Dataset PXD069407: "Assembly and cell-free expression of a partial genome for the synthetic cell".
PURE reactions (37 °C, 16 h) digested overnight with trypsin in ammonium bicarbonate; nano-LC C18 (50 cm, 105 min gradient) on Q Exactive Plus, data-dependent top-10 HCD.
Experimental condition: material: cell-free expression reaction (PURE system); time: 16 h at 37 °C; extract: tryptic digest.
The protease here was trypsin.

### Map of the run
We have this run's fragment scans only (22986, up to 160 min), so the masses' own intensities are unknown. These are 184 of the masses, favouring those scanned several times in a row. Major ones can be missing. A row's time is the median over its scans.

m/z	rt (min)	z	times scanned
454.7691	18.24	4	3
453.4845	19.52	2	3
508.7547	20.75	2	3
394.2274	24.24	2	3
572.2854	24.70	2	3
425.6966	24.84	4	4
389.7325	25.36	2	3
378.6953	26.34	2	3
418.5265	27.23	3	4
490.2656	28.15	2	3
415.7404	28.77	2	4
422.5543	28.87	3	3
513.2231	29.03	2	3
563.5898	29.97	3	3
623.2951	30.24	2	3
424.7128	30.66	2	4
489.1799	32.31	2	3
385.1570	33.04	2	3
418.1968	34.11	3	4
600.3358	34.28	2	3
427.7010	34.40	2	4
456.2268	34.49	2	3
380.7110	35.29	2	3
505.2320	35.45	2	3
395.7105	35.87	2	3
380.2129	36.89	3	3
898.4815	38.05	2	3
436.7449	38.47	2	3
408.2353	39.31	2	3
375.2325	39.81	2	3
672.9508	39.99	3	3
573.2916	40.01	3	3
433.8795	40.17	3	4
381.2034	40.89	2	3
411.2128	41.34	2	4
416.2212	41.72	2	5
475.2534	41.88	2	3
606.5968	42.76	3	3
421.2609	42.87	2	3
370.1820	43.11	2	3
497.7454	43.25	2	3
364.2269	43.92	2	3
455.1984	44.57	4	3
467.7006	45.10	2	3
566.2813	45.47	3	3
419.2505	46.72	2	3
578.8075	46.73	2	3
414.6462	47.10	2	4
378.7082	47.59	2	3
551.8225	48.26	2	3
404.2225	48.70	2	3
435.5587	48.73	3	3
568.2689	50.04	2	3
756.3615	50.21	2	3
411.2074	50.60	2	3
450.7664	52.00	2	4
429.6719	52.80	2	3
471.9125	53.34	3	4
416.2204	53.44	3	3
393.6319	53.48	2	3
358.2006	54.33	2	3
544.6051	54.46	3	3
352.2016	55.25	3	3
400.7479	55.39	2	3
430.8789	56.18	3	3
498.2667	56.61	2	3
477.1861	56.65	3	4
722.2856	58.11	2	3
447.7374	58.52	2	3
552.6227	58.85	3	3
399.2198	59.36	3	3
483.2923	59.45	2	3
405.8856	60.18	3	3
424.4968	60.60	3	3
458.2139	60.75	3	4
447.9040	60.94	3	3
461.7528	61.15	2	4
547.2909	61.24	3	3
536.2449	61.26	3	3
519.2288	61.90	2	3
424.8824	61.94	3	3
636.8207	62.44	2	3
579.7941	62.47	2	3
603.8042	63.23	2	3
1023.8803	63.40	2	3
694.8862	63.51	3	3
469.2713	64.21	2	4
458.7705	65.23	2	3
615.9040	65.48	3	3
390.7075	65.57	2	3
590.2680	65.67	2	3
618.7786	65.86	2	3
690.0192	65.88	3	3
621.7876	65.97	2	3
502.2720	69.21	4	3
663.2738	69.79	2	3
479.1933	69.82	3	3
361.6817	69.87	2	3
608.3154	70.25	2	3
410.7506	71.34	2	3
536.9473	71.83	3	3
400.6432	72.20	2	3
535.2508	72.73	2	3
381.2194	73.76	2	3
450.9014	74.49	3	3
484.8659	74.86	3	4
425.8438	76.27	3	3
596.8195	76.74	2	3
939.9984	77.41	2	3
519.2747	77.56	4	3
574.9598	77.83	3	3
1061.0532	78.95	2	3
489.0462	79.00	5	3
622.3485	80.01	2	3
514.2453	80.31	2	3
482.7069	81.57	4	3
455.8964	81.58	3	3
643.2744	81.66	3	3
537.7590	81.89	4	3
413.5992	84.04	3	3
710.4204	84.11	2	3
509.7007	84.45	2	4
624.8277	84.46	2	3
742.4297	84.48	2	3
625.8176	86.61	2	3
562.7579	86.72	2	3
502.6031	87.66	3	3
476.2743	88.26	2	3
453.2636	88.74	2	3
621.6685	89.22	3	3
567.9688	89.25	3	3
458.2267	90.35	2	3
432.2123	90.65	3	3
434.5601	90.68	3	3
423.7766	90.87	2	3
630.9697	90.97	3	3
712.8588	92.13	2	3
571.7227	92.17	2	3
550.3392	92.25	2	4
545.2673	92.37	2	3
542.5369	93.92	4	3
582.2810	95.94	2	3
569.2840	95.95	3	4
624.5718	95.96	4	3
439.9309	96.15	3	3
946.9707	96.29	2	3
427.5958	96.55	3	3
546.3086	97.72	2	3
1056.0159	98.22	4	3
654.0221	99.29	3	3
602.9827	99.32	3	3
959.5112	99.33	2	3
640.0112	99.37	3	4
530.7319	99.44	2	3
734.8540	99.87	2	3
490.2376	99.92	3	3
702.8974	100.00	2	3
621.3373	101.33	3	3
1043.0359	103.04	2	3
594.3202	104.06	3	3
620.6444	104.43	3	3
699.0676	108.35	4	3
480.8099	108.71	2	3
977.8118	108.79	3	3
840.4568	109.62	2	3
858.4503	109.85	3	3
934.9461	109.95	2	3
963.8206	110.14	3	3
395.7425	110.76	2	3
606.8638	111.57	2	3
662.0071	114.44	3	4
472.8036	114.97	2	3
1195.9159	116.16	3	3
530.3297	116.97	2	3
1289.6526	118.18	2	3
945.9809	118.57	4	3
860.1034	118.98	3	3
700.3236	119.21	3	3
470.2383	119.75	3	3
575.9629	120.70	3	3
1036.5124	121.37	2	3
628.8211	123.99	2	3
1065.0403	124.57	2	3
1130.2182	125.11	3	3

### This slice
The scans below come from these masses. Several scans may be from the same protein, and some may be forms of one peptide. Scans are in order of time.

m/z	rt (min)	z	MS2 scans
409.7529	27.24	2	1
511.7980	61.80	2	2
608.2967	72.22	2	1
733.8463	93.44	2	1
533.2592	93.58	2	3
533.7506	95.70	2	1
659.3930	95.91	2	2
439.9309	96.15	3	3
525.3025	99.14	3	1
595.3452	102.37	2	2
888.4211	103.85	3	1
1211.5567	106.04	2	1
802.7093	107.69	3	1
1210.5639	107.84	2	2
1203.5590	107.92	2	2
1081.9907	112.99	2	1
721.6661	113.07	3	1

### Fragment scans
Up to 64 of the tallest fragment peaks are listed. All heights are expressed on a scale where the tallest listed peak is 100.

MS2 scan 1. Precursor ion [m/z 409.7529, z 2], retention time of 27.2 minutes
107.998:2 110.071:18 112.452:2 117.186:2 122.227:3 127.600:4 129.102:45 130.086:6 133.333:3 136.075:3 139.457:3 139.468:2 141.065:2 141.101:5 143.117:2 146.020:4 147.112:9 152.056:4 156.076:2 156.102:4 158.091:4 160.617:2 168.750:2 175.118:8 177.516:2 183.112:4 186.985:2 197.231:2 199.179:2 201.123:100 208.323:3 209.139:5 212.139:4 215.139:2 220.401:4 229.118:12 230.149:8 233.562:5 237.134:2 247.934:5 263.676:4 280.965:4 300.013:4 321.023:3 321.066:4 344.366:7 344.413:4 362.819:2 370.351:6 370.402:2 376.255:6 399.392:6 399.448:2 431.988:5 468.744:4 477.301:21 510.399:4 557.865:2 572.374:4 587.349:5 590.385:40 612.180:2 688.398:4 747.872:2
Annotated peaks:
- y1, 147.112
- y3, 376.255
- y4, 477.301
- y5, 590.385
- b2, 229.118
- y1-H2O, 129.102
- y1-NH3, 130.086
- y4-H2O²⁺, 230.149
- y5-H2O, 572.374
- a2, 201.123
- internal IT, 215.139
Top candidate: DIITTKK (probable)

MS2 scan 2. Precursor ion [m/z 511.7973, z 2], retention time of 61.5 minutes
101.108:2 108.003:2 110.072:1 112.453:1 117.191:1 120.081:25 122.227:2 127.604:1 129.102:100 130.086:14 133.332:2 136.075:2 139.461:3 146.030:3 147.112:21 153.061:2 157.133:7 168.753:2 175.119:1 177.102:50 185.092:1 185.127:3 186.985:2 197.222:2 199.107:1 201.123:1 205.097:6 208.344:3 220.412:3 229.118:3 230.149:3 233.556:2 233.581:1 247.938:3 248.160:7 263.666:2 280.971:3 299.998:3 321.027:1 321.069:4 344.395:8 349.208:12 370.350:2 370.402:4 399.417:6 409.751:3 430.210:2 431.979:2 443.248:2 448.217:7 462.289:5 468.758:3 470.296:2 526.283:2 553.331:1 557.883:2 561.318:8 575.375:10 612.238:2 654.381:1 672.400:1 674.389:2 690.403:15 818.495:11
Annotated peaks:
- y1, 147.112
- y2, 248.160
- y3, 349.208
- y4, 462.289
- y5, 575.375
- y6, 690.403
- y7, 818.495
- y7²⁺, 409.751
- b2, 205.097
- b4, 448.217
- b6, 674.389
- y1-H2O, 129.102
- y1-NH3, 130.086
- y2-H2O, 230.149
- y6-H2O, 672.400
- b4-H2O, 430.210
- a2, 177.102
- internal DI-CO, 201.123
- internal DI, 229.118
- internal DIIT, 443.248
- internal KDII, 470.296
- imm(K), 101.108
- imm(F), 120.081
Top candidate: GFKDIITTK (secure)

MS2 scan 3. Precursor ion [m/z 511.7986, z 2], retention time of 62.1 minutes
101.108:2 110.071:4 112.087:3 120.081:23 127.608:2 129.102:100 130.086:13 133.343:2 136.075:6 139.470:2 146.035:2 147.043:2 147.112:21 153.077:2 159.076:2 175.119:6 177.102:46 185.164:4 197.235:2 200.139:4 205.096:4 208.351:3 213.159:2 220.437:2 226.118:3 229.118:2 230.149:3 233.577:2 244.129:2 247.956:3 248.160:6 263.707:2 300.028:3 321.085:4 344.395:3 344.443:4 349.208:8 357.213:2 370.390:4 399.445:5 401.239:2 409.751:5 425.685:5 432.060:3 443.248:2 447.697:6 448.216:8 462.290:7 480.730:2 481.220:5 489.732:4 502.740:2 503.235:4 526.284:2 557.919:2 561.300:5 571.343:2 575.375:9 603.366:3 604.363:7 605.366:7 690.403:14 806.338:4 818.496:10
The same precursor as scan 2. Recurring here: scan 2's y1, y2, y3, y4, y5, y6, y7 and y7²⁺.
Annotated peaks:
- y1, 147.112
- y2, 248.160
- y3, 349.208
- y4, 462.290
- y5, 575.375
- y6, 690.403
- y7, 818.496
- y7²⁺, 409.751
- b2, 205.096
- b4, 448.216
- b5, 561.300
- y1-H2O, 129.102
- y1-NH3, 130.086
- y2-H2O, 230.149
- y7-NH3²⁺, 401.239
- a2, 177.102
- internal DI, 229.118
- internal KD, 244.129
- internal KDI, 357.213
- internal DIIT, 443.248
- imm(K), 101.108
- imm(F), 120.081
Top candidate: GFKDIITTK (secure)

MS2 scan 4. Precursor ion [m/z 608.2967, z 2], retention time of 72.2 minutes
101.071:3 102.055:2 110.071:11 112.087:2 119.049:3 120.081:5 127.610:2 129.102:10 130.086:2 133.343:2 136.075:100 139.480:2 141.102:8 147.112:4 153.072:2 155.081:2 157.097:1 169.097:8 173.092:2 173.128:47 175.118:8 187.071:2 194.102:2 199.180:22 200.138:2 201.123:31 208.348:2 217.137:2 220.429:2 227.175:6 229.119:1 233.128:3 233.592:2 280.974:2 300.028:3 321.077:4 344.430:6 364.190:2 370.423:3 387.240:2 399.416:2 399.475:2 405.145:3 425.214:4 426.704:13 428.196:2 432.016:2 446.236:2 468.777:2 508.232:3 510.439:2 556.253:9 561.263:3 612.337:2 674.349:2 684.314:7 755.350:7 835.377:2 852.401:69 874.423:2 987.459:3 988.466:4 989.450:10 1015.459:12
Annotated peaks:
- y1, 175.118
- y3, 425.214
- y4, 556.253
- y5, 684.314
- y6, 755.350
- y7, 852.401
- y7²⁺, 426.704
- y8, 1015.459
- y8²⁺, 508.232
- b2, 201.123
- b3, 364.190
- y7-NH3, 835.377
- a2, 173.128
- internal PA-CO, 141.102
- internal PA, 169.097
- internal PAQM, 428.196
- imm(Q), 101.071
- imm(R-NH3), 112.087
- imm(Y), 136.075
Top candidate: SLYPAQMYSR (secure)

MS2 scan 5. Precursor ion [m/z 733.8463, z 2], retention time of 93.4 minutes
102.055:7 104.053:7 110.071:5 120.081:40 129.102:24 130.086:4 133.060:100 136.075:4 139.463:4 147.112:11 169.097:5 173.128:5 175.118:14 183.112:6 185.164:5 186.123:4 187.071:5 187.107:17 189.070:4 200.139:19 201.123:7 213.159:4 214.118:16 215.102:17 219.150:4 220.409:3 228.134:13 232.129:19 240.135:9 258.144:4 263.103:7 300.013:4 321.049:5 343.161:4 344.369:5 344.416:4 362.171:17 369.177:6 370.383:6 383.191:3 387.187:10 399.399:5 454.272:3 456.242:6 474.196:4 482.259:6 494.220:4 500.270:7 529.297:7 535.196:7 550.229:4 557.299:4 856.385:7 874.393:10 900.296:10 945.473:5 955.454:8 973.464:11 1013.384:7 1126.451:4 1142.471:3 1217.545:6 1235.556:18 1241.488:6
Annotated peaks:
- y1, 133.060
- y2, 232.129
- y4, 494.220
- b2, 258.144
- b3, 387.187
- b4, 500.270
- b5, 557.299
- b8, 874.393
- b9, 973.464
- b11, 1235.556
- y2-H2O, 214.118
- y2-NH3, 215.102
- b2-H2O, 240.135
- b3-H2O, 369.177
- b4-H2O, 482.259
- b8-H2O, 856.385
- b9-H2O, 955.454
- b11-H2O, 1217.545
- a1, 102.055
- a5, 529.297
- a9, 945.473
- internal GE, 187.071
- internal GM, 189.070
- internal FD, 263.103
- internal VFD, 362.171
- imm(M), 104.053
- imm(F), 120.081
Top candidate: EKEIGEGMVFDVN (secure)

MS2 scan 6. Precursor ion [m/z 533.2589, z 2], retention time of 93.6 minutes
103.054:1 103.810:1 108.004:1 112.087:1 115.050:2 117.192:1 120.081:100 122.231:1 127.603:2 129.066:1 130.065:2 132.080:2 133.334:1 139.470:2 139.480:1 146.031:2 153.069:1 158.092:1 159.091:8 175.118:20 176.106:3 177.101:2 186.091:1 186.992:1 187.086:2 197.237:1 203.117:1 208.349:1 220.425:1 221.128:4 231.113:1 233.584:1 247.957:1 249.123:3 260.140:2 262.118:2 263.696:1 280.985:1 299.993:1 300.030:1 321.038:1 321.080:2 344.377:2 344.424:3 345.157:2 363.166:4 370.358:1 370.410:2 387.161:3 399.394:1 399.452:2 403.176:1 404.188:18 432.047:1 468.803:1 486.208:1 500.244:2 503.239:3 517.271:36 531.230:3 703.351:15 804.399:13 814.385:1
Annotated peaks:
- y1, 175.118
- y3, 404.188
- y4, 517.271
- y5, 703.351
- y6, 804.399
- b2, 115.050
- b3, 262.118
- b4, 363.166
- y1-NH3, 158.092
- y3-NH3, 387.161
- y4-NH3, 500.244
- b4-H2O, 345.157
- b5-H2O, 531.230
- internal FT-CO, 221.128
- internal FT-H2O, 231.113
- internal FT, 249.123
- imm(R-NH3), 112.087
- imm(F), 120.081
- imm(W), 159.091
Top candidate: GGFTWLNDR (secure)

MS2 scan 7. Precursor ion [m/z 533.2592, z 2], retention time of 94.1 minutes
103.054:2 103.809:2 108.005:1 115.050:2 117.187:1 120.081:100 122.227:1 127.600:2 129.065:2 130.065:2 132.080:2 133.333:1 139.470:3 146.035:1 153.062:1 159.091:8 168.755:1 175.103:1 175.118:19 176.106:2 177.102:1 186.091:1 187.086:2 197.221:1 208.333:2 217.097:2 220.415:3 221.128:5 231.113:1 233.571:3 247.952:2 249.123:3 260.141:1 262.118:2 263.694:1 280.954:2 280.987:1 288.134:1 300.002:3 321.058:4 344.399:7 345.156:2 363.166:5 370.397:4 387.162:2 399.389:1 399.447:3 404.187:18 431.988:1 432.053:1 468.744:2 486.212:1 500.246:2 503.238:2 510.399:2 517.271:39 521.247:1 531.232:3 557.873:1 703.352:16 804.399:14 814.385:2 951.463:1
Same precursor as scan 6. Shared peaks include scan 6's b2, b3, b4, y1, y3, y4, y5 and y6.
Annotated peaks:
- y1, 175.118
- y3, 404.187
- y4, 517.271
- y5, 703.352
- y6, 804.399
- y7, 951.463
- b2, 115.050
- b3, 262.118
- b4, 363.166
- y3-NH3, 387.162
- y4-NH3, 500.246
- b4-H2O, 345.156
- b5-H2O, 531.232
- internal FT-CO, 221.128
- internal FT-H2O, 231.113
- internal FT, 249.123
- internal TW-CO, 260.141
- internal TW, 288.134
- imm(F), 120.081
- imm(W), 159.091
Top candidate: GGFTWLNDR (secure)

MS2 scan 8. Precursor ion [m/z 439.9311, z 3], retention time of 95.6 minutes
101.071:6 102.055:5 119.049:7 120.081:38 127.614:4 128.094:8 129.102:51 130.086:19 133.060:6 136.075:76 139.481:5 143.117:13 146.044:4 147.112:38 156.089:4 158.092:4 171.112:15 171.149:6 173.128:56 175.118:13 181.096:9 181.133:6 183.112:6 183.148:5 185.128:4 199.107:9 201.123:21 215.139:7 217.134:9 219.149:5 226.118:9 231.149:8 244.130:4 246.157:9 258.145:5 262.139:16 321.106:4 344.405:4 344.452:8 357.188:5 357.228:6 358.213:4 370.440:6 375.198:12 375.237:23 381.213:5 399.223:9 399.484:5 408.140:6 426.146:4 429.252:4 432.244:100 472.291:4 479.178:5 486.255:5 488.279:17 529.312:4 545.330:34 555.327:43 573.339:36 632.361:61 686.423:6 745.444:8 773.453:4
Annotated peaks:
- y1, 147.112
- y2, 262.139
- y4, 432.244
- y5, 545.330
- y6, 632.361
- y7, 745.444
- b3, 375.237
- b4, 472.291
- b5, 573.339
- b6, 686.423
- b7, 773.453
- y1-H2O, 129.102
- y1-NH3, 130.086
- y2-H2O, 244.130
- b3-H2O, 357.228
- b3-NH3, 358.213
- b5-H2O, 555.327
- internal LG-CO, 143.117
- internal LG, 171.112
- internal LS-CO, 173.128
- internal PT-H2O, 181.096
- internal LS-H2O, 183.112
- internal PT, 199.107
- internal LS, 201.123
- internal TL, 215.139
- internal SLG, 258.145
- internal PTLS, 399.223
- imm(F), 120.081
Top candidate: KVFPTLSLGLDK (secure)

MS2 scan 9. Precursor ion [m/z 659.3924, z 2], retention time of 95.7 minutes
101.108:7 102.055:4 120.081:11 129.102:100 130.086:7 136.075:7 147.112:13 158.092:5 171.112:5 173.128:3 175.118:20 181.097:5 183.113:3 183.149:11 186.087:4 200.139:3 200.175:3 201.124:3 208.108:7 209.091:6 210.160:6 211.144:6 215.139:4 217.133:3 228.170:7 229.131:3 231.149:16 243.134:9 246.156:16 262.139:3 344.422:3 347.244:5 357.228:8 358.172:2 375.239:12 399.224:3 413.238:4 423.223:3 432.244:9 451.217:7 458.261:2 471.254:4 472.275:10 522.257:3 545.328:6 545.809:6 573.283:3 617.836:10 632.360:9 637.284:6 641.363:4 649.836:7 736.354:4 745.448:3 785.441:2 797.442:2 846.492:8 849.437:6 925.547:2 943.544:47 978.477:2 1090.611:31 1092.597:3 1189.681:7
Same neutral mass as scan 8, in a different charge state and at about the same time. Shared peaks include that scan's b3, y1, y2, y4, y5, y6 and y7.
Annotated peaks:
- y1, 147.112
- y2, 262.139
- y4, 432.244
- y5, 545.328
- y6, 632.360
- y7, 745.448
- y8, 846.492
- y10, 1090.611
- y10²⁺, 545.809
- y11, 1189.681
- b2, 228.170
- b3, 375.239
- y1-H2O, 129.102
- y1-NH3, 130.086
- b2-H2O, 210.160
- b2-NH3, 211.144
- b3-H2O, 357.228
- b9-H2O, 925.547
- a1, 101.108
- a2, 200.175
- a3, 347.244
- internal LG, 171.112
- internal LS-CO, 173.128
- internal LS-H2O, 183.113
- internal LS, 201.124
- internal TL, 215.139
- internal PTLS, 399.224
- imm(F), 120.081
Top candidate: KVFPTLSLGLDK (secure)
Probable second peptide in the scan: QPLELVDM(ox)VEK/2 at m/z 658.84, with y4 522.257, y5 637.284, y6 736.354, y7 849.437, y8 978.477

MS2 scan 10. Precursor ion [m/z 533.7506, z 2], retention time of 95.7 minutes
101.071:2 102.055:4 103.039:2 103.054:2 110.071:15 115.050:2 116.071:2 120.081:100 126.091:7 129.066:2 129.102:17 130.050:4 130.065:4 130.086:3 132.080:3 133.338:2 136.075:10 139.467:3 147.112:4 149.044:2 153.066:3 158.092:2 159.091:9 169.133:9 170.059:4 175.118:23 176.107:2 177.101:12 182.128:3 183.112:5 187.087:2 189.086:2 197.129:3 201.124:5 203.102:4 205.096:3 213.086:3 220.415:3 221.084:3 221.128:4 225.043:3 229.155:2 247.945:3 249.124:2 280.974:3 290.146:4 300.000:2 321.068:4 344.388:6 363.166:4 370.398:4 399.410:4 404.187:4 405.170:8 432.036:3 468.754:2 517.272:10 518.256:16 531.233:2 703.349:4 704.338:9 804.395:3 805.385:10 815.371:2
Against scan 7, the neutral mass is about 0.98 Da heavier. Shared peaks include that scan's b2, b4 and y1. Moved by the same mass: scan 7's y3 to 405.170, y4 to 518.256, y5 to 704.338, y6 to 805.385.
Annotated peaks:
- y1, 175.118
- y2, 290.146
- y3, 405.170
- y4, 518.256
- y5, 704.338
- y6, 805.385
- b2, 115.050
- b4, 363.166
- y1-NH3, 158.092
- b5-H2O, 531.233
- internal GF-CO, 177.101
- internal GF, 205.096
- internal FT-CO, 221.128
- internal FT, 249.124
- imm(F), 120.081
- imm(W), 159.091
Top candidate: GGFTWLN(deam)DR (probable)

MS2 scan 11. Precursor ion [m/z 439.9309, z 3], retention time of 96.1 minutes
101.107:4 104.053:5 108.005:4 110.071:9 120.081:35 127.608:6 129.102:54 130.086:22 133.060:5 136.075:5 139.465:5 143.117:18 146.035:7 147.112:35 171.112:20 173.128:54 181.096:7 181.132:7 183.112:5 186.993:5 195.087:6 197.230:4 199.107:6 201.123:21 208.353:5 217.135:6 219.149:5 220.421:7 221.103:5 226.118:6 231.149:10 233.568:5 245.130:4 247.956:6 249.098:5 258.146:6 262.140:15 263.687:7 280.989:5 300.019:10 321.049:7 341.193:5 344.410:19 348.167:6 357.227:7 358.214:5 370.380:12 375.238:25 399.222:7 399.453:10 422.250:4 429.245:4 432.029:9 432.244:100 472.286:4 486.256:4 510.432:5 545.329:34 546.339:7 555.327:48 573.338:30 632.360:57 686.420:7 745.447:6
The same precursor as scan 8. The peaks in common include scan 8's b5, b6, y1, y2, y4, y5, y6 and y7.
Annotated peaks:
- y1, 147.112
- y2, 262.140
- y4, 432.244
- y5, 545.329
- y6, 632.360
- y7, 745.447
- b3, 375.238
- b4, 472.286
- b5, 573.338
- b6, 686.420
- y1-H2O, 129.102
- y1-NH3, 130.086
- b3-H2O, 357.227
- b3-NH3, 358.214
- b5-H2O, 555.327
- a1, 101.107
- internal LG-CO, 143.117
- internal LG, 171.112
- internal LS-CO, 173.128
- internal PT-H2O, 181.096
- internal LS-H2O, 183.112
- internal PT, 199.107
- internal LS, 201.123
- internal FP-CO, 217.135
- internal FP, 245.130
- internal SLG, 258.146
- internal PTLS, 399.222
- imm(F), 120.081
Top candidate: KVFPTLSLGLDK (secure)

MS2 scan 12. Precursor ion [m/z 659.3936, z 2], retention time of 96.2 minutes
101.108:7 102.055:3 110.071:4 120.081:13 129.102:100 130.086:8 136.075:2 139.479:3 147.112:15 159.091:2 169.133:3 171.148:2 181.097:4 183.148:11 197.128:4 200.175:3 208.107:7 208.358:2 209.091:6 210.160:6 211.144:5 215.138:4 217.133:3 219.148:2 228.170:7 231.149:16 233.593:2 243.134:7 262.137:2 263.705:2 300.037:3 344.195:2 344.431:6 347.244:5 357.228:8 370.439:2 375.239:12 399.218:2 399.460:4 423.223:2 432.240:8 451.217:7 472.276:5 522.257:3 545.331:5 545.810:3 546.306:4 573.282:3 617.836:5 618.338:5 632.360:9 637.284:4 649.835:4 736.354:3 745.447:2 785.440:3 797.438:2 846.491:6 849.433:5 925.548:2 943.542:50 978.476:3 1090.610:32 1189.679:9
The same neutral mass as scan 8, in a different charge state. Recurring here: that scan's b3, y1, y2, y4, y5, y6 and y7.
Annotated peaks:
- y1, 147.112
- y2, 262.137
- y4, 432.240
- y5, 545.331
- y6, 632.360
- y7, 745.447
- y8, 846.491
- y9, 943.542
- y10, 1090.610
- y10²⁺, 545.810
- y11, 1189.679
- b2, 228.170
- b3, 375.239
- b9²⁺, 472.276
- y1-H2O, 129.102
- y1-NH3, 130.086
- b2-H2O, 210.160
- b2-NH3, 211.144
- b3-H2O, 357.228
- b9-H2O, 925.548
- a1, 101.108
- a2, 200.175
- a3, 347.244
- internal TL-H2O, 197.128
- internal TL, 215.138
- internal VFP, 344.195
- imm(F), 120.081
Top candidate: KVFPTLSLGLDK (secure)
Probable second peptide in the scan: QPLELVDM(ox)VEK/2 at m/z 658.84, with y4 522.257, y5 637.284, y6 736.354, y7 849.433, y8 978.476

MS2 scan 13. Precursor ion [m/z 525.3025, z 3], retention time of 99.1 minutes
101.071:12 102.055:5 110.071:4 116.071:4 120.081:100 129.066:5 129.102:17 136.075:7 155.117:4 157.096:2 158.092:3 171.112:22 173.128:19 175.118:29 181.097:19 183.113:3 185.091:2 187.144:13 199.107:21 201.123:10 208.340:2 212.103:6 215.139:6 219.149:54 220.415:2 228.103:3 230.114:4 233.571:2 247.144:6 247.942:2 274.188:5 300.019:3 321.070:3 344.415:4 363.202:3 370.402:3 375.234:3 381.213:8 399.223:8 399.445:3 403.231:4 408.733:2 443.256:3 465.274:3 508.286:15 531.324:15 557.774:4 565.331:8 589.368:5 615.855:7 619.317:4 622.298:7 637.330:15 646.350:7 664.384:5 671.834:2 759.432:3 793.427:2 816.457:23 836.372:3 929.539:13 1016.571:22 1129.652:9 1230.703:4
Annotated peaks:
- y1, 175.118
- y2, 274.188
- y3, 403.231
- y4, 531.324
- y5, 646.350
- y6, 759.432
- y7, 816.457
- y7²⁺, 408.733
- y8, 929.539
- y8²⁺, 465.274
- y9, 1016.571
- y10, 1129.652
- y10²⁺, 565.331
- y11, 1230.703
- y11²⁺, 615.855
- y12²⁺, 664.384
- y12³⁺, 443.256
- b2, 247.144
- y1-NH3, 158.092
- a2, 219.149
- internal LG, 171.112
- internal LS-CO, 173.128
- internal PT-H2O, 181.097
- internal LS-H2O, 183.113
- internal TL-CO, 187.144
- internal PT, 199.107
- internal LS, 201.123
- internal TL, 215.139
- internal PTLS, 399.223
- imm(E), 102.055
- imm(F), 120.081
Top candidate: VFPTLSLGLDKEVR (secure)

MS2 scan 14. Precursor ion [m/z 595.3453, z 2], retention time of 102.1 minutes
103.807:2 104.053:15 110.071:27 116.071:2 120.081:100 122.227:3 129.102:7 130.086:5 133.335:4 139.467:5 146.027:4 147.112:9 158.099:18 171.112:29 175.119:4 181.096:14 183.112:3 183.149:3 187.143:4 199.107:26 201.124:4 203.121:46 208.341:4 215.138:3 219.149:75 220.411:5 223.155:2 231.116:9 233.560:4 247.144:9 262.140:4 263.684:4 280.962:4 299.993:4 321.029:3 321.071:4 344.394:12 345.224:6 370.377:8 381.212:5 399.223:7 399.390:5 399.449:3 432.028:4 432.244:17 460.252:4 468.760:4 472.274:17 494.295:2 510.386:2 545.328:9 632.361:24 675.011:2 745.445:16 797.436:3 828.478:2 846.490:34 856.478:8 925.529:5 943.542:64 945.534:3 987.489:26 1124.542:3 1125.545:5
Relative to scan 9, this peptide measures about 128.09 Da lighter. The peaks in common include scan 9's y1, y2, y4, y5, y6, y7 and y8. Moved by the same mass: that scan's b3 to 247.144 (b2 here).
Annotated peaks:
- y1, 147.112
- y2, 262.140
- y4, 432.244
- y5, 545.328
- y6, 632.361
- y7, 745.445
- y8, 846.490
- y9, 943.542
- y9²⁺, 472.274
- b2, 247.144
- y1-H2O, 129.102
- y1-NH3, 130.086
- y8-H2O, 828.478
- y9-H2O, 925.529
- a2, 219.149
- internal LG, 171.112
- internal PT-H2O, 181.096
- internal LS-H2O, 183.112
- internal TL-CO, 187.143
- internal PT, 199.107
- internal LS, 201.124
- internal TL, 215.138
- internal PTLS, 399.223
- imm(F), 120.081
Top candidate: VFPTLSLGLDK (secure)
Probable second peptide in the scan: MVVTLIHPIAMDDGLR/3 at m/z 594.32, with y1 175.119, b2 231.116, y3 345.224, y4 460.252, y9 987.489, y10 1124.542

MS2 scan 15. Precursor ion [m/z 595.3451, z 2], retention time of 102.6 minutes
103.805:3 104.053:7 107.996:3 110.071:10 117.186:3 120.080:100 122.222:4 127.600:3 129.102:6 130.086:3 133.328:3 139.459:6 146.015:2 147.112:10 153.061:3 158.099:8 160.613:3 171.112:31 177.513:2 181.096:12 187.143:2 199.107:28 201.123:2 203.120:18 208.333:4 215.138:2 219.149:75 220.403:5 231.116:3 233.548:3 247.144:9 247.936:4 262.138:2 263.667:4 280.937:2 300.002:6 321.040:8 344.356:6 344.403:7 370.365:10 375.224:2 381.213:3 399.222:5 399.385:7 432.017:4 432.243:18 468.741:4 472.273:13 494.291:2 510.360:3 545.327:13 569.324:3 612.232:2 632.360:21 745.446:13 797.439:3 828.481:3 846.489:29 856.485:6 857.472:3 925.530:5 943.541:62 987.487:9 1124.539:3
The same precursor as scan 14. Shared peaks include scan 14's y2, y4, y5, y6, y7, y8, y9 and y9²⁺.
Annotated peaks:
- y1, 147.112
- y2, 262.138
- y3, 375.224
- y4, 432.243
- y5, 545.327
- y6, 632.360
- y7, 745.446
- y8, 846.489
- y9, 943.541
- y9²⁺, 472.273
- b2, 247.144
- y1-H2O, 129.102
- y1-NH3, 130.086
- y8-H2O, 828.481
- y9-H2O, 925.530
- a2, 219.149
- internal LG, 171.112
- internal PT-H2O, 181.096
- internal TL-CO, 187.143
- internal PT, 199.107
- internal LS, 201.123
- internal TL, 215.138
- internal PTLS, 399.222
- internal PTLSLG, 569.324
- imm(F), 120.080
Top candidate: VFPTLSLGLDK (secure)

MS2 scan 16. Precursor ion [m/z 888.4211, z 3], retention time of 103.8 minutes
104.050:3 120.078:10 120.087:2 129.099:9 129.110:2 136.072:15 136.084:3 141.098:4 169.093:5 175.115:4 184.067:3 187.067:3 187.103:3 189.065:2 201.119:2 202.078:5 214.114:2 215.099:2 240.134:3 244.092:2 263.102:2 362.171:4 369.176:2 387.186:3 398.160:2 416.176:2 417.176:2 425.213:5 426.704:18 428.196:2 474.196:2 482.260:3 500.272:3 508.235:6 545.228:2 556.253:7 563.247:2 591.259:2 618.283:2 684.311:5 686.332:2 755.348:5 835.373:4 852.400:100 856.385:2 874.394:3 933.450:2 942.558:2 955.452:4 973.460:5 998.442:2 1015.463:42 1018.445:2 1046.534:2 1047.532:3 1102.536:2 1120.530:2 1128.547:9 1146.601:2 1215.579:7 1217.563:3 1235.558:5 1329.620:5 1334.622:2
Against scan 5, this peptide measures about 1196.56 Da heavier. Recurring here: scan 5's b3, b4, b8, b9 and b11. Shifted by that mass: that scan's y1 to 1329.620 (y11 here).
Annotated peaks:
- y3, 425.213
- y4, 556.253
- y5, 684.311
- y6, 755.348
- y7, 852.400
- y7²⁺, 426.704
- y8, 1015.463
- y8²⁺, 508.235
- y9, 1128.547
- y10, 1215.579
- y11, 1329.620
- b3, 387.186
- b4, 500.272
- b6, 686.332
- b8, 874.394
- b9, 973.460
- b10, 1120.530
- b11, 1235.558
- b11²⁺, 618.283
- b12, 1334.622
- y7-NH3, 835.373
- y8-NH3, 998.442
- b2-H2O, 240.134
- b3-H2O, 369.176
- b4-H2O, 482.260
- b8-H2O, 856.385
- b9-H2O, 955.452
- internal GEG, 244.092
- internal FD, 263.102
- internal VFD, 362.171
- internal DVNS, 416.176
- internal EGMV, 417.176
- internal PAQM, 428.196
- internal PAQMY, 591.259
- imm(F), 120.078
Top candidate: EKEIGEGMVFDVNSLYPAQMYSR (secure)

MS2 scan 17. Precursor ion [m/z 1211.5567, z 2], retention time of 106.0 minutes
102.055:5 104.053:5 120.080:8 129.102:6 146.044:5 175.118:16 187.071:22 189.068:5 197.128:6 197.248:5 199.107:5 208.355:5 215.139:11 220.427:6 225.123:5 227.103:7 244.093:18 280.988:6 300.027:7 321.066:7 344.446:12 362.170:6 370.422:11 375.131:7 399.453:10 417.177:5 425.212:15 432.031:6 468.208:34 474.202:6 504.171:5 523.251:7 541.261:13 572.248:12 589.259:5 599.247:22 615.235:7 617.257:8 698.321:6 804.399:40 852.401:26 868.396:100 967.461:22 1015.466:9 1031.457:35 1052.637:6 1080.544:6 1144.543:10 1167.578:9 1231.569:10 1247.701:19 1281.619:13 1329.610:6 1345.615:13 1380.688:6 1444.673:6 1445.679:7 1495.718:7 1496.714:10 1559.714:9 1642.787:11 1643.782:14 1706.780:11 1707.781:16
Annotated peaks:
- y1, 175.118
- y3, 425.212
- y4, 572.248
- y7, 868.396
- y8, 1031.457
- y9, 1144.543
- y10, 1231.569
- y11, 1345.615
- y12, 1444.673
- y13, 1559.714
- y14, 1706.780
- b6, 617.257
- y7-CH4SO, 804.399
- y8-CH4SO, 967.461
- y9-CH4SO, 1080.544
- y10-CH4SO, 1167.578
- y11-CH4SO, 1281.619
- y12-CH4SO, 1380.688
- y13-CH4SO, 1495.718
- y14-CH4SO, 1642.787
- b2-H2O, 225.123
- b5-H2O, 468.208
- b6-H2O, 599.247
- b7-H2O, 698.321
- a1, 102.055
- a2, 215.139
- a6, 589.259
- internal GE, 187.071
- internal GM, 189.068
- internal GEG, 244.093
- internal VFD, 362.170
- internal GEGM, 375.131
- internal EGMV, 417.177
- imm(M), 104.053
- imm(F), 120.080
- y12+i, 1445.679
- y13-CH4SO+i, 1496.714
- y14-CH4SO+i, 1643.782
- y14+i, 1707.781
Top candidate: EIGEGMVFDVNSLYPAQM(ox)YSR (secure)

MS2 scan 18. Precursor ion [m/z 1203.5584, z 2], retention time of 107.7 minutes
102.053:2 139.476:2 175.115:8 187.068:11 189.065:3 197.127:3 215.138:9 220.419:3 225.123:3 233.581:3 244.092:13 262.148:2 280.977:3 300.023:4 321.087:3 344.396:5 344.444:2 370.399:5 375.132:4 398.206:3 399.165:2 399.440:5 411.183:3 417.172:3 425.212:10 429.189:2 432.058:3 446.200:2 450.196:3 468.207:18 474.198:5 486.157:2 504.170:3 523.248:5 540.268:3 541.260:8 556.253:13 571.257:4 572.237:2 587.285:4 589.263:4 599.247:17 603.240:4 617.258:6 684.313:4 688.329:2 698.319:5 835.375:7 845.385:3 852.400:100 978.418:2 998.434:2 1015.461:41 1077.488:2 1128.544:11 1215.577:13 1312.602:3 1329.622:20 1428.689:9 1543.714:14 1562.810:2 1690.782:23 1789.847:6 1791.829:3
Relative to scan 17, the neutral mass is about 16.00 Da lighter. The peaks in common include scan 17's b6 and y3. Shifted by that mass: scan 17's y4 to 556.253, y7 to 852.400, y8 to 1015.461, y9 to 1128.544, y10 to 1215.577.
Annotated peaks:
- y2, 262.148
- y3, 425.212
- y4, 556.253
- y5, 684.313
- y7, 852.400
- y8, 1015.461
- y9, 1128.544
- y10, 1215.577
- y11, 1329.622
- y12, 1428.689
- y13, 1543.714
- y14, 1690.782
- y15, 1789.847
- b6, 617.258
- b9, 978.418
- b10, 1077.488
- y7-NH3, 835.375
- y8-NH3, 998.434
- y11-NH3, 1312.602
- b2-H2O, 225.123
- b4-H2O, 411.183
- b5-H2O, 468.207
- b6-H2O, 599.247
- b7-H2O, 698.319
- b8-H2O, 845.385
- a1, 102.053
- a2, 215.138
- a6, 589.263
- internal GEG, 244.092
- internal GEGM, 375.132
Top candidate: EIGEGMVFDVNSLYPAQMYSR (secure)

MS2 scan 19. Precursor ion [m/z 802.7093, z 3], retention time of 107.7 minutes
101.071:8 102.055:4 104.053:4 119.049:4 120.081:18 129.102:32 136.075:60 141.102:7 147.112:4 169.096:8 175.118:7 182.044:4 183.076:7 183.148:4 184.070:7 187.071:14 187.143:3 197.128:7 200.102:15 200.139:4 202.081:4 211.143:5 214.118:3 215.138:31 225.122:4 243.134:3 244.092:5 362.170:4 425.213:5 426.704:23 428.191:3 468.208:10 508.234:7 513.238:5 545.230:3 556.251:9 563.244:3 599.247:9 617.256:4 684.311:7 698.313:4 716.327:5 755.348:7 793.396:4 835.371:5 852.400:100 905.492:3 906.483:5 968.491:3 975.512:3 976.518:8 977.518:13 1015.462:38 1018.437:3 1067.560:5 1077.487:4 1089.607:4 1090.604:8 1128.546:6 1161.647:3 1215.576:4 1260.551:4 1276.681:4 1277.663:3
The same neutral mass as scan 18, in a different charge state and at about the same time. The peaks in common include that scan's b10, y3, y4, y5, y7, y8, y9 and y10.
Annotated peaks:
- y1, 175.118
- y3, 425.213
- y4, 556.251
- y5, 684.311
- y6, 755.348
- y7, 852.400
- y7²⁺, 426.704
- y8, 1015.462
- y8²⁺, 508.234
- y9, 1128.546
- y10, 1215.576
- b2, 243.134
- b6, 617.256
- b7, 716.327
- b10, 1077.487
- y7-NH3, 835.371
- b2-H2O, 225.122
- b5-H2O, 468.208
- b6-H2O, 599.247
- b7-H2O, 698.313
- b12-H2O, 1260.551
- a1, 102.055
- a2, 215.138
- internal PA-CO, 141.102
- internal PA, 169.096
- internal NS-H2O, 184.070
- internal GE, 187.071
- internal AQ, 200.102
- internal NS, 202.081
- internal VN, 214.118
- internal GEG, 244.092
- internal VFD, 362.170
- internal PAQM, 428.191
- imm(Q), 101.071
- imm(M), 104.053
- imm(F), 120.081
- imm(Y), 136.075
Top candidate: EIGEGMVFDVNSLYPAQMYSR (secure)

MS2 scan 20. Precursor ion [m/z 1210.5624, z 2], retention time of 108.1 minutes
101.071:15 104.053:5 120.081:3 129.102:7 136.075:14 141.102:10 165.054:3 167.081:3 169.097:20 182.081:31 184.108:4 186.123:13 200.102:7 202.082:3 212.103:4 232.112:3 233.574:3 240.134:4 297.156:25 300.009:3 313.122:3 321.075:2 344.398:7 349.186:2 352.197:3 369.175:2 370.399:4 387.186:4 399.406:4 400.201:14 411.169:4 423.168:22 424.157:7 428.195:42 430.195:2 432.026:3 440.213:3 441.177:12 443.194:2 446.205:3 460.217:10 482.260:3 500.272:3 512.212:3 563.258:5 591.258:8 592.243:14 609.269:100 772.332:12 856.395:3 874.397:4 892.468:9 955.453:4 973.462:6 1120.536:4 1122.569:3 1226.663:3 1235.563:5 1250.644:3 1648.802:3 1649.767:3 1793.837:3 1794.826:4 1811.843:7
Compared with scan 16, the neutral mass is about 243.13 Da lighter. Recurring here: scan 16's b3, b4, b8, b9, b10 and b11. Moved by the same mass: scan 16's y3 to 182.081 (y1 here), y4 to 313.122 (y2 here), y5 to 441.177 (y3 here), y6 to 512.212 (y4 here), y7 to 609.269 (y5 here).
Annotated peaks:
- y1, 182.081
- y2, 313.122
- y3, 441.177
- y4, 512.212
- y5, 609.269
- y6, 772.332
- b3, 387.186
- b4, 500.272
- b8, 874.397
- b9, 973.462
- b10, 1120.536
- b11, 1235.563
- b15, 1648.802
- b16, 1811.843
- y3-H2O, 423.168
- y3-NH3, 424.157
- y5-NH3, 592.243
- b2-H2O, 240.134
- b3-H2O, 369.175
- b4-H2O, 482.260
- b8-H2O, 856.395
- b9-H2O, 955.453
- b16-H2O, 1793.837
- b16-NH3, 1794.826
- internal PA-CO, 141.102
- internal PA, 169.097
- internal AQ, 200.102
- internal NS, 202.082
- internal PAQ, 297.156
- internal PAQM, 428.195
- internal YPAQ, 460.217
- imm(Q), 101.071
- imm(M), 104.053
- imm(F), 120.081
- imm(Y), 136.075
Top candidate: EKEIGEGMVFDVNSLYPAQMY (secure)

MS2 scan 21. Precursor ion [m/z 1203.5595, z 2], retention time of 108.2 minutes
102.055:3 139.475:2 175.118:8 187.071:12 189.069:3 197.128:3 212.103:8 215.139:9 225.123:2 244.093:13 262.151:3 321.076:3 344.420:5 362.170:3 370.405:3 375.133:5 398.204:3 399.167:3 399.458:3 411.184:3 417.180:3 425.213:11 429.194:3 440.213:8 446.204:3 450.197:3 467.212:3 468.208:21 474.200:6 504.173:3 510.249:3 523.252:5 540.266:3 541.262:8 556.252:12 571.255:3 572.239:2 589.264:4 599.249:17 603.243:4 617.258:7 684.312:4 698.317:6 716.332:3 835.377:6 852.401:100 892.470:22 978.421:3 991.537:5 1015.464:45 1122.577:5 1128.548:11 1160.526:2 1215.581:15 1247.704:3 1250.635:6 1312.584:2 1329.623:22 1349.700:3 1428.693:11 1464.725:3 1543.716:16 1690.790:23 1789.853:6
Same neutral mass as scan 19, at another charge and at about the same time. Shared peaks include that scan's y1, y3, y4, y5, y7, y8, y9 and y10.
Annotated peaks:
- y1, 175.118
- y2, 262.151
- y3, 425.213
- y4, 556.252
- y5, 684.312
- y7, 852.401
- y8, 1015.464
- y9, 1128.548
- y10, 1215.581
- y11, 1329.623
- y12, 1428.693
- y13, 1543.716
- y14, 1690.790
- y15, 1789.853
- b4, 429.194
- b6, 617.258
- b7, 716.332
- b9, 978.421
- y7-NH3, 835.377
- y11-NH3, 1312.584
- b2-H2O, 225.123
- b4-H2O, 411.184
- b5-H2O, 468.208
- b6-H2O, 599.249
- b7-H2O, 698.317
- a1, 102.055
- a2, 215.139
- a6, 589.264
- internal GE, 187.071
- internal GM, 189.069
- internal GEG, 244.093
- internal VFD, 362.170
- internal GEGM, 375.133
- internal EGMV, 417.180
Top candidate: EIGEGMVFDVNSLYPAQMYSR (secure)

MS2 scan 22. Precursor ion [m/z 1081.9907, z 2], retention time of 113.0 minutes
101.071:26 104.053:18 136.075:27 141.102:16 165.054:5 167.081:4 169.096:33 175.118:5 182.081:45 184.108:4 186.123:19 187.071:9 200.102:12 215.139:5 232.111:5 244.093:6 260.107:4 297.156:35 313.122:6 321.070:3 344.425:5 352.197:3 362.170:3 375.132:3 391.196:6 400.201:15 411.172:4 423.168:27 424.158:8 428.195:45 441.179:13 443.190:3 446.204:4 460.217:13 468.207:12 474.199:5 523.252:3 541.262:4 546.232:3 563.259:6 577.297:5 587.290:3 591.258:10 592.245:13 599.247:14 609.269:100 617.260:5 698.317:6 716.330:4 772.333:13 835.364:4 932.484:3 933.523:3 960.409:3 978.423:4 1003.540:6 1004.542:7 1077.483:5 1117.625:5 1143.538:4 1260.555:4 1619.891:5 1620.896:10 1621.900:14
Relative to scan 18, this peptide measures about 243.14 Da lighter. Shared peaks include scan 18's b6, b9 and b10. Moved by the same mass: that scan's y3 to 182.081 (y1 here), y4 to 313.122 (y2 here), y5 to 441.179 (y3 here), y7 to 609.269 (y5 here), y8 to 772.333 (y6 here).
Annotated peaks:
- y1, 182.081
- y2, 313.122
- y3, 441.179
- y5, 609.269
- y6, 772.333
- b6, 617.260
- b7, 716.330
- b9, 978.423
- b10, 1077.483
- y3-H2O, 423.168
- y3-NH3, 424.158
- y5-NH3, 592.245
- b5-H2O, 468.207
- b6-H2O, 599.247
- b7-H2O, 698.317
- b9-H2O, 960.409
- b12-H2O, 1260.555
- a2, 215.139
- internal PA-CO, 141.102
- internal PA, 169.096
- internal GE, 187.071
- internal AQ, 200.102
- internal QM-CO, 232.111
- internal GEG, 244.093
- internal QM, 260.107
- internal PAQ, 297.156
- internal VFD, 362.170
- internal GEGM, 375.132
- internal PAQM, 428.195
- internal YPAQ, 460.217
- imm(Q), 101.071
- imm(M), 104.053
- imm(Y), 136.075
Top candidate: EIGEGMVFDVNSLYPAQMY (secure)

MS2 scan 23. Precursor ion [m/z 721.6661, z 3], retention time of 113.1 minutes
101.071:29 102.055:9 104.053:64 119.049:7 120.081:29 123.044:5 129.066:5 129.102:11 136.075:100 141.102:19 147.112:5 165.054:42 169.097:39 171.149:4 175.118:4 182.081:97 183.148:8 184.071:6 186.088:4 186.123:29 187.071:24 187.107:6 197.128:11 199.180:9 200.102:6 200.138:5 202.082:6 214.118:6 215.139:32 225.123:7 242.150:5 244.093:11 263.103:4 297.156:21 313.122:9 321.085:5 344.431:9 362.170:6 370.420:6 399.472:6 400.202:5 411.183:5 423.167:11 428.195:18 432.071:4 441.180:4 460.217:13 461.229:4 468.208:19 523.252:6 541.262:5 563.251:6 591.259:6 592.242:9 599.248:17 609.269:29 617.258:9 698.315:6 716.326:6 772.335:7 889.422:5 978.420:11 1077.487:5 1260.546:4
Same neutral mass as scan 22, at another charge and at about the same time. Recurring here: scan 22's b7, b9, b10, y1, y2, y3, y5 and y6.
Annotated peaks:
- y1, 182.081
- y2, 313.122
- y3, 441.180
- y5, 609.269
- y6, 772.335
- b6, 617.258
- b7, 716.326
- b9, 978.420
- b10, 1077.487
- y3-H2O, 423.167
- y5-NH3, 592.242
- b2-H2O, 225.123
- b4-H2O, 411.183
- b5-H2O, 468.208
- b6-H2O, 599.248
- b7-H2O, 698.315
- b12-H2O, 1260.546
- a1, 102.055
- a2, 215.139
- internal PA-CO, 141.102
- internal PA, 169.097
- internal NS-H2O, 184.071
- internal VN-CO, 186.123
- internal GE, 187.071
- internal AQ, 200.102
- internal NS, 202.082
- internal VN, 214.118
- internal GEG, 244.093
- internal FD, 263.103
- internal PAQ, 297.156
- internal VFD, 362.170
- internal PAQM, 428.195
- internal YPAQ, 460.217
- imm(Q), 101.071
- imm(M), 104.053
- imm(F), 120.081
- imm(Y), 136.075
Top candidate: EIGEGMVFDVNSLYPAQMY (secure)

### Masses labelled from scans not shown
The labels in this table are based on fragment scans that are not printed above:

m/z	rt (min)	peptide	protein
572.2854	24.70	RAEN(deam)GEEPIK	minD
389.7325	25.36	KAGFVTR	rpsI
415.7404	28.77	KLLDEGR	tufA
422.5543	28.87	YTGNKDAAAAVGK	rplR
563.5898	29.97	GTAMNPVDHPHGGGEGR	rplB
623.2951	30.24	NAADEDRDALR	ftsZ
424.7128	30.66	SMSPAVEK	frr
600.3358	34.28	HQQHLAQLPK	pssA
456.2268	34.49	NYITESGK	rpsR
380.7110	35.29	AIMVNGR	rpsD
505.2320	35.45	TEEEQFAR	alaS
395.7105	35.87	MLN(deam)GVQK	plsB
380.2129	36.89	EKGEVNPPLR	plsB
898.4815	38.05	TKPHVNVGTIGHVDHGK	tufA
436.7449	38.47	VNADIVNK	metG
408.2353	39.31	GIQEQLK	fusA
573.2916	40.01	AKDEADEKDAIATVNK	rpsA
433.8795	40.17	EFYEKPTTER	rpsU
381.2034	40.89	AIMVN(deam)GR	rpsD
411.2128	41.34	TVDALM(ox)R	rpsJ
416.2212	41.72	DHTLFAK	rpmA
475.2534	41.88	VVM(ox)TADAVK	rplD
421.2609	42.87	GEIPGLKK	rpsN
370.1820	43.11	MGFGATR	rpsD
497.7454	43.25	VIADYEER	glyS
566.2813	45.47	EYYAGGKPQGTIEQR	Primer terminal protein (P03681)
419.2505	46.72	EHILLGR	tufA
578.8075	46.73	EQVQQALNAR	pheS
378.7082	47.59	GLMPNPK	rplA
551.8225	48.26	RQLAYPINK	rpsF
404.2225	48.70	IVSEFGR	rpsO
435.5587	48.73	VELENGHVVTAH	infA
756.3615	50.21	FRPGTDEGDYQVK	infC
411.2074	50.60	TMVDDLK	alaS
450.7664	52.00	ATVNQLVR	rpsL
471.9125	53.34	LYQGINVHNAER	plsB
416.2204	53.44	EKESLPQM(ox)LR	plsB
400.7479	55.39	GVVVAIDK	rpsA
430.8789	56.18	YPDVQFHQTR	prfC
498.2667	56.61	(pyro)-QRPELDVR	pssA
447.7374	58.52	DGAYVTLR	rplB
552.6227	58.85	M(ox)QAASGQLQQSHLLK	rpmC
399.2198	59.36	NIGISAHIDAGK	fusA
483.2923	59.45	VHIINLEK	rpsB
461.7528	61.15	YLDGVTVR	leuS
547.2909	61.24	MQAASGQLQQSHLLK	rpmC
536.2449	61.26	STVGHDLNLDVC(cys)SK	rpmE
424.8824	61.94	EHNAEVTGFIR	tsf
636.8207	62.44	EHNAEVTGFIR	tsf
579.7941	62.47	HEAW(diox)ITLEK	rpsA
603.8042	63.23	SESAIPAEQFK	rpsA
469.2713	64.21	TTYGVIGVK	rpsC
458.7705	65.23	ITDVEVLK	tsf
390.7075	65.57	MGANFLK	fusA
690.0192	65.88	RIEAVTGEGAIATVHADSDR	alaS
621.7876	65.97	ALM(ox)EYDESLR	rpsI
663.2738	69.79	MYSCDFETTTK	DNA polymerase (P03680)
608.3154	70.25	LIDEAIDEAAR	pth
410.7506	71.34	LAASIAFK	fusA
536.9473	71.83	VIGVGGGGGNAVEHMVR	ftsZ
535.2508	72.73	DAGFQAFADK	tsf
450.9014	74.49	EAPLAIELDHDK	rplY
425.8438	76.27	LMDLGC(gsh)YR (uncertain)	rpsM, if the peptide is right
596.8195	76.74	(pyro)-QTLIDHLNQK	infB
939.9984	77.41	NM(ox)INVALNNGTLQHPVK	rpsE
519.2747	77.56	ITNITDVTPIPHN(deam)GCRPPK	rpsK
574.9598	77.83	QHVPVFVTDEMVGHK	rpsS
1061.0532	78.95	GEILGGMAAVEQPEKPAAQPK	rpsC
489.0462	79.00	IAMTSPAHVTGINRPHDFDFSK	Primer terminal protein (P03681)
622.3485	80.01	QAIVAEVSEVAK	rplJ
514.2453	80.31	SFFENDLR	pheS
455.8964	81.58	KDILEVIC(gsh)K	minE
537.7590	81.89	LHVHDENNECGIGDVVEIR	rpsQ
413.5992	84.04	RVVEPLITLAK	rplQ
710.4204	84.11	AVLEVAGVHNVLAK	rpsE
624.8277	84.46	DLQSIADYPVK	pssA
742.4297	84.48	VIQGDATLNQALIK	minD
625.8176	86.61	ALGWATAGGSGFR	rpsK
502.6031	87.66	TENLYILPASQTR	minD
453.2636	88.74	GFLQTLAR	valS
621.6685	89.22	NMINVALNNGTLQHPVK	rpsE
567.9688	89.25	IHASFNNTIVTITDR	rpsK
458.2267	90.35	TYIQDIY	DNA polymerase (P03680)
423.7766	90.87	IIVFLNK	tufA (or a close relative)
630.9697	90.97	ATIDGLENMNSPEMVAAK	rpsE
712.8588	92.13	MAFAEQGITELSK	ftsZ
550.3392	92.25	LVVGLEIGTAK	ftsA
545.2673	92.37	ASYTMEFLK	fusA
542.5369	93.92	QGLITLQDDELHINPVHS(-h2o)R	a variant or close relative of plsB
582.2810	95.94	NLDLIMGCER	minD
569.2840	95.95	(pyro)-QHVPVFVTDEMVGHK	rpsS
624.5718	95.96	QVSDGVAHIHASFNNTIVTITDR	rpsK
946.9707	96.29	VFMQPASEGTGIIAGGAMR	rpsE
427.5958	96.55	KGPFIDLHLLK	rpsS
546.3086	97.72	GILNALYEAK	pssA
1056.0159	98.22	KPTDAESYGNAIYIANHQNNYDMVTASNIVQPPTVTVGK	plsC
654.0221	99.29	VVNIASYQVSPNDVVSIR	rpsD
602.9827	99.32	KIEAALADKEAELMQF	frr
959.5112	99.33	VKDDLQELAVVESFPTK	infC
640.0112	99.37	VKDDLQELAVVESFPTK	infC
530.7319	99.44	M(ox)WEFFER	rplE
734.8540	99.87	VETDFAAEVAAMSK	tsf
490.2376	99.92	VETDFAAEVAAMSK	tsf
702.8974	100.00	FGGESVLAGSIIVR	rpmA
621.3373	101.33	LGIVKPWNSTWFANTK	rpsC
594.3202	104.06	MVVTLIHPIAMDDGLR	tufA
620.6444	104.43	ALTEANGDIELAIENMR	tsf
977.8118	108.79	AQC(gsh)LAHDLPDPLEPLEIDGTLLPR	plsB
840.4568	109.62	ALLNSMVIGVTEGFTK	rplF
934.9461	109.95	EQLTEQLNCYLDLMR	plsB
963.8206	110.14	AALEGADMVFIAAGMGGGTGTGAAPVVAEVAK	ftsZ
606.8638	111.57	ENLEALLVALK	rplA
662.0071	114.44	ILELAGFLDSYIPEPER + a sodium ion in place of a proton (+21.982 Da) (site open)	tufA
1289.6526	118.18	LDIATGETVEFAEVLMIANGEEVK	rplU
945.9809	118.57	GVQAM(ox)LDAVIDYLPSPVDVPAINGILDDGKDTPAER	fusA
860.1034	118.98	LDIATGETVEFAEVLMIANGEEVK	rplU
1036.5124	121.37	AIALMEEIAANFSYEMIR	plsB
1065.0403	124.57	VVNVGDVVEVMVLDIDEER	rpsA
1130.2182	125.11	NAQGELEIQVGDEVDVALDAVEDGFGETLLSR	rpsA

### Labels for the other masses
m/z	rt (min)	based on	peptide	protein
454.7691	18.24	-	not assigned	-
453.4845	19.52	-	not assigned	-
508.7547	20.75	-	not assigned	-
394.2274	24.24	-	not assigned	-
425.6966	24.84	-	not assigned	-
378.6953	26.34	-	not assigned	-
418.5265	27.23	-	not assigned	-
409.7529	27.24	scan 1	DIITTKK	DNA polymerase (P03680)
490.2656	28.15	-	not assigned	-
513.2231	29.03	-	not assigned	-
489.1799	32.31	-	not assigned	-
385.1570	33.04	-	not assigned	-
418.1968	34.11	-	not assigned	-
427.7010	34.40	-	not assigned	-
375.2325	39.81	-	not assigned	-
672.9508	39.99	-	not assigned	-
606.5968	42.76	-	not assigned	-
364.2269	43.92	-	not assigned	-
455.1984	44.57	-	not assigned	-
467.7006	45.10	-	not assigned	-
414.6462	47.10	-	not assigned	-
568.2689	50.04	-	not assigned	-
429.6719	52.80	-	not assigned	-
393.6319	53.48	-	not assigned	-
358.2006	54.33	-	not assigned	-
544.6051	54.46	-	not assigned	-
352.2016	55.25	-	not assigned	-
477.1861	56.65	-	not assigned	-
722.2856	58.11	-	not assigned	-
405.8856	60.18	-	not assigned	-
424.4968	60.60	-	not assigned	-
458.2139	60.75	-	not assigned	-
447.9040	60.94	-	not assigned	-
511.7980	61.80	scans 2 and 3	GFKDIITTK	DNA polymerase (P03680)
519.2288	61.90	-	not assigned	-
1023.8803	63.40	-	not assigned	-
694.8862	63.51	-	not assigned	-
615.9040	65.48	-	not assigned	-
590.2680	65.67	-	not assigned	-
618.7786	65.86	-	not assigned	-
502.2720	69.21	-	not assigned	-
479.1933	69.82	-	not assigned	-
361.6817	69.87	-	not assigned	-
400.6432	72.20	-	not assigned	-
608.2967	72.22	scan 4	SLYPAQMYSR	DNA polymerase (P03680)
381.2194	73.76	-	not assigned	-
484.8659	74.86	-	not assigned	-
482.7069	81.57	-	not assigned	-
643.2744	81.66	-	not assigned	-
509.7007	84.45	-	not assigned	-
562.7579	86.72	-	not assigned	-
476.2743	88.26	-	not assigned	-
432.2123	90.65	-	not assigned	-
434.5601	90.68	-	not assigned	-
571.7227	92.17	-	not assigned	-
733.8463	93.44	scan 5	EKEIGEGMVFDVN	DNA polymerase (P03680)
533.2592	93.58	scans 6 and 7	GGFTWLNDR	DNA polymerase (P03680)
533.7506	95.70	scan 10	GGFTWLN(deam)DR	DNA polymerase (P03680)
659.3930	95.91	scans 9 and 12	KVFPTLSLGLDK	DNA polymerase (P03680)
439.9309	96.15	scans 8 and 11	KVFPTLSLGLDK	DNA polymerase (P03680)
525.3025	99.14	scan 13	VFPTLSLGLDKEVR	DNA polymerase (P03680)
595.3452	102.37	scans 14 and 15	VFPTLSLGLDK	DNA polymerase (P03680)
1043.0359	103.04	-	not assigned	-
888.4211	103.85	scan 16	EKEIGEGMVFDVNSLYPAQMYSR	DNA polymerase (P03680)
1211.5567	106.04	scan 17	EIGEGMVFDVNSLYPAQM(ox)YSR	DNA polymerase (P03680)
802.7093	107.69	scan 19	EIGEGMVFDVNSLYPAQMYSR	DNA polymerase (P03680)
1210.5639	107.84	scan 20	EKEIGEGMVFDVNSLYPAQMY	DNA polymerase (P03680)
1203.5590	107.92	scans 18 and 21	EIGEGMVFDVNSLYPAQMYSR	DNA polymerase (P03680)
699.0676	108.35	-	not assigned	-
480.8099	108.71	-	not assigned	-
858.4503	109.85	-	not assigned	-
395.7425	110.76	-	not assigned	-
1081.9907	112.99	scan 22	EIGEGMVFDVNSLYPAQMY	DNA polymerase (P03680)
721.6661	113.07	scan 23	EIGEGMVFDVNSLYPAQMY	DNA polymerase (P03680)
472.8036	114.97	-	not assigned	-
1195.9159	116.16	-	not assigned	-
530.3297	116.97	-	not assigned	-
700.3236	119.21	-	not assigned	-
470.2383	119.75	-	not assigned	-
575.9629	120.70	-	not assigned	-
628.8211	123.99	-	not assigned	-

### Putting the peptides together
- Scans 1, 2, 3, 4, 5, 6, 7, 8, 9, 10, 11, 12, 13, 14, 15, 16, 17, 18, 19, 20, 21, 22 and 23: 12 peptides of DNA polymerase (2, P03680, Bacillus phage phi29). These scans cover residues 197-206, 209-223, 228-236 and 239-261 of its 575 residues.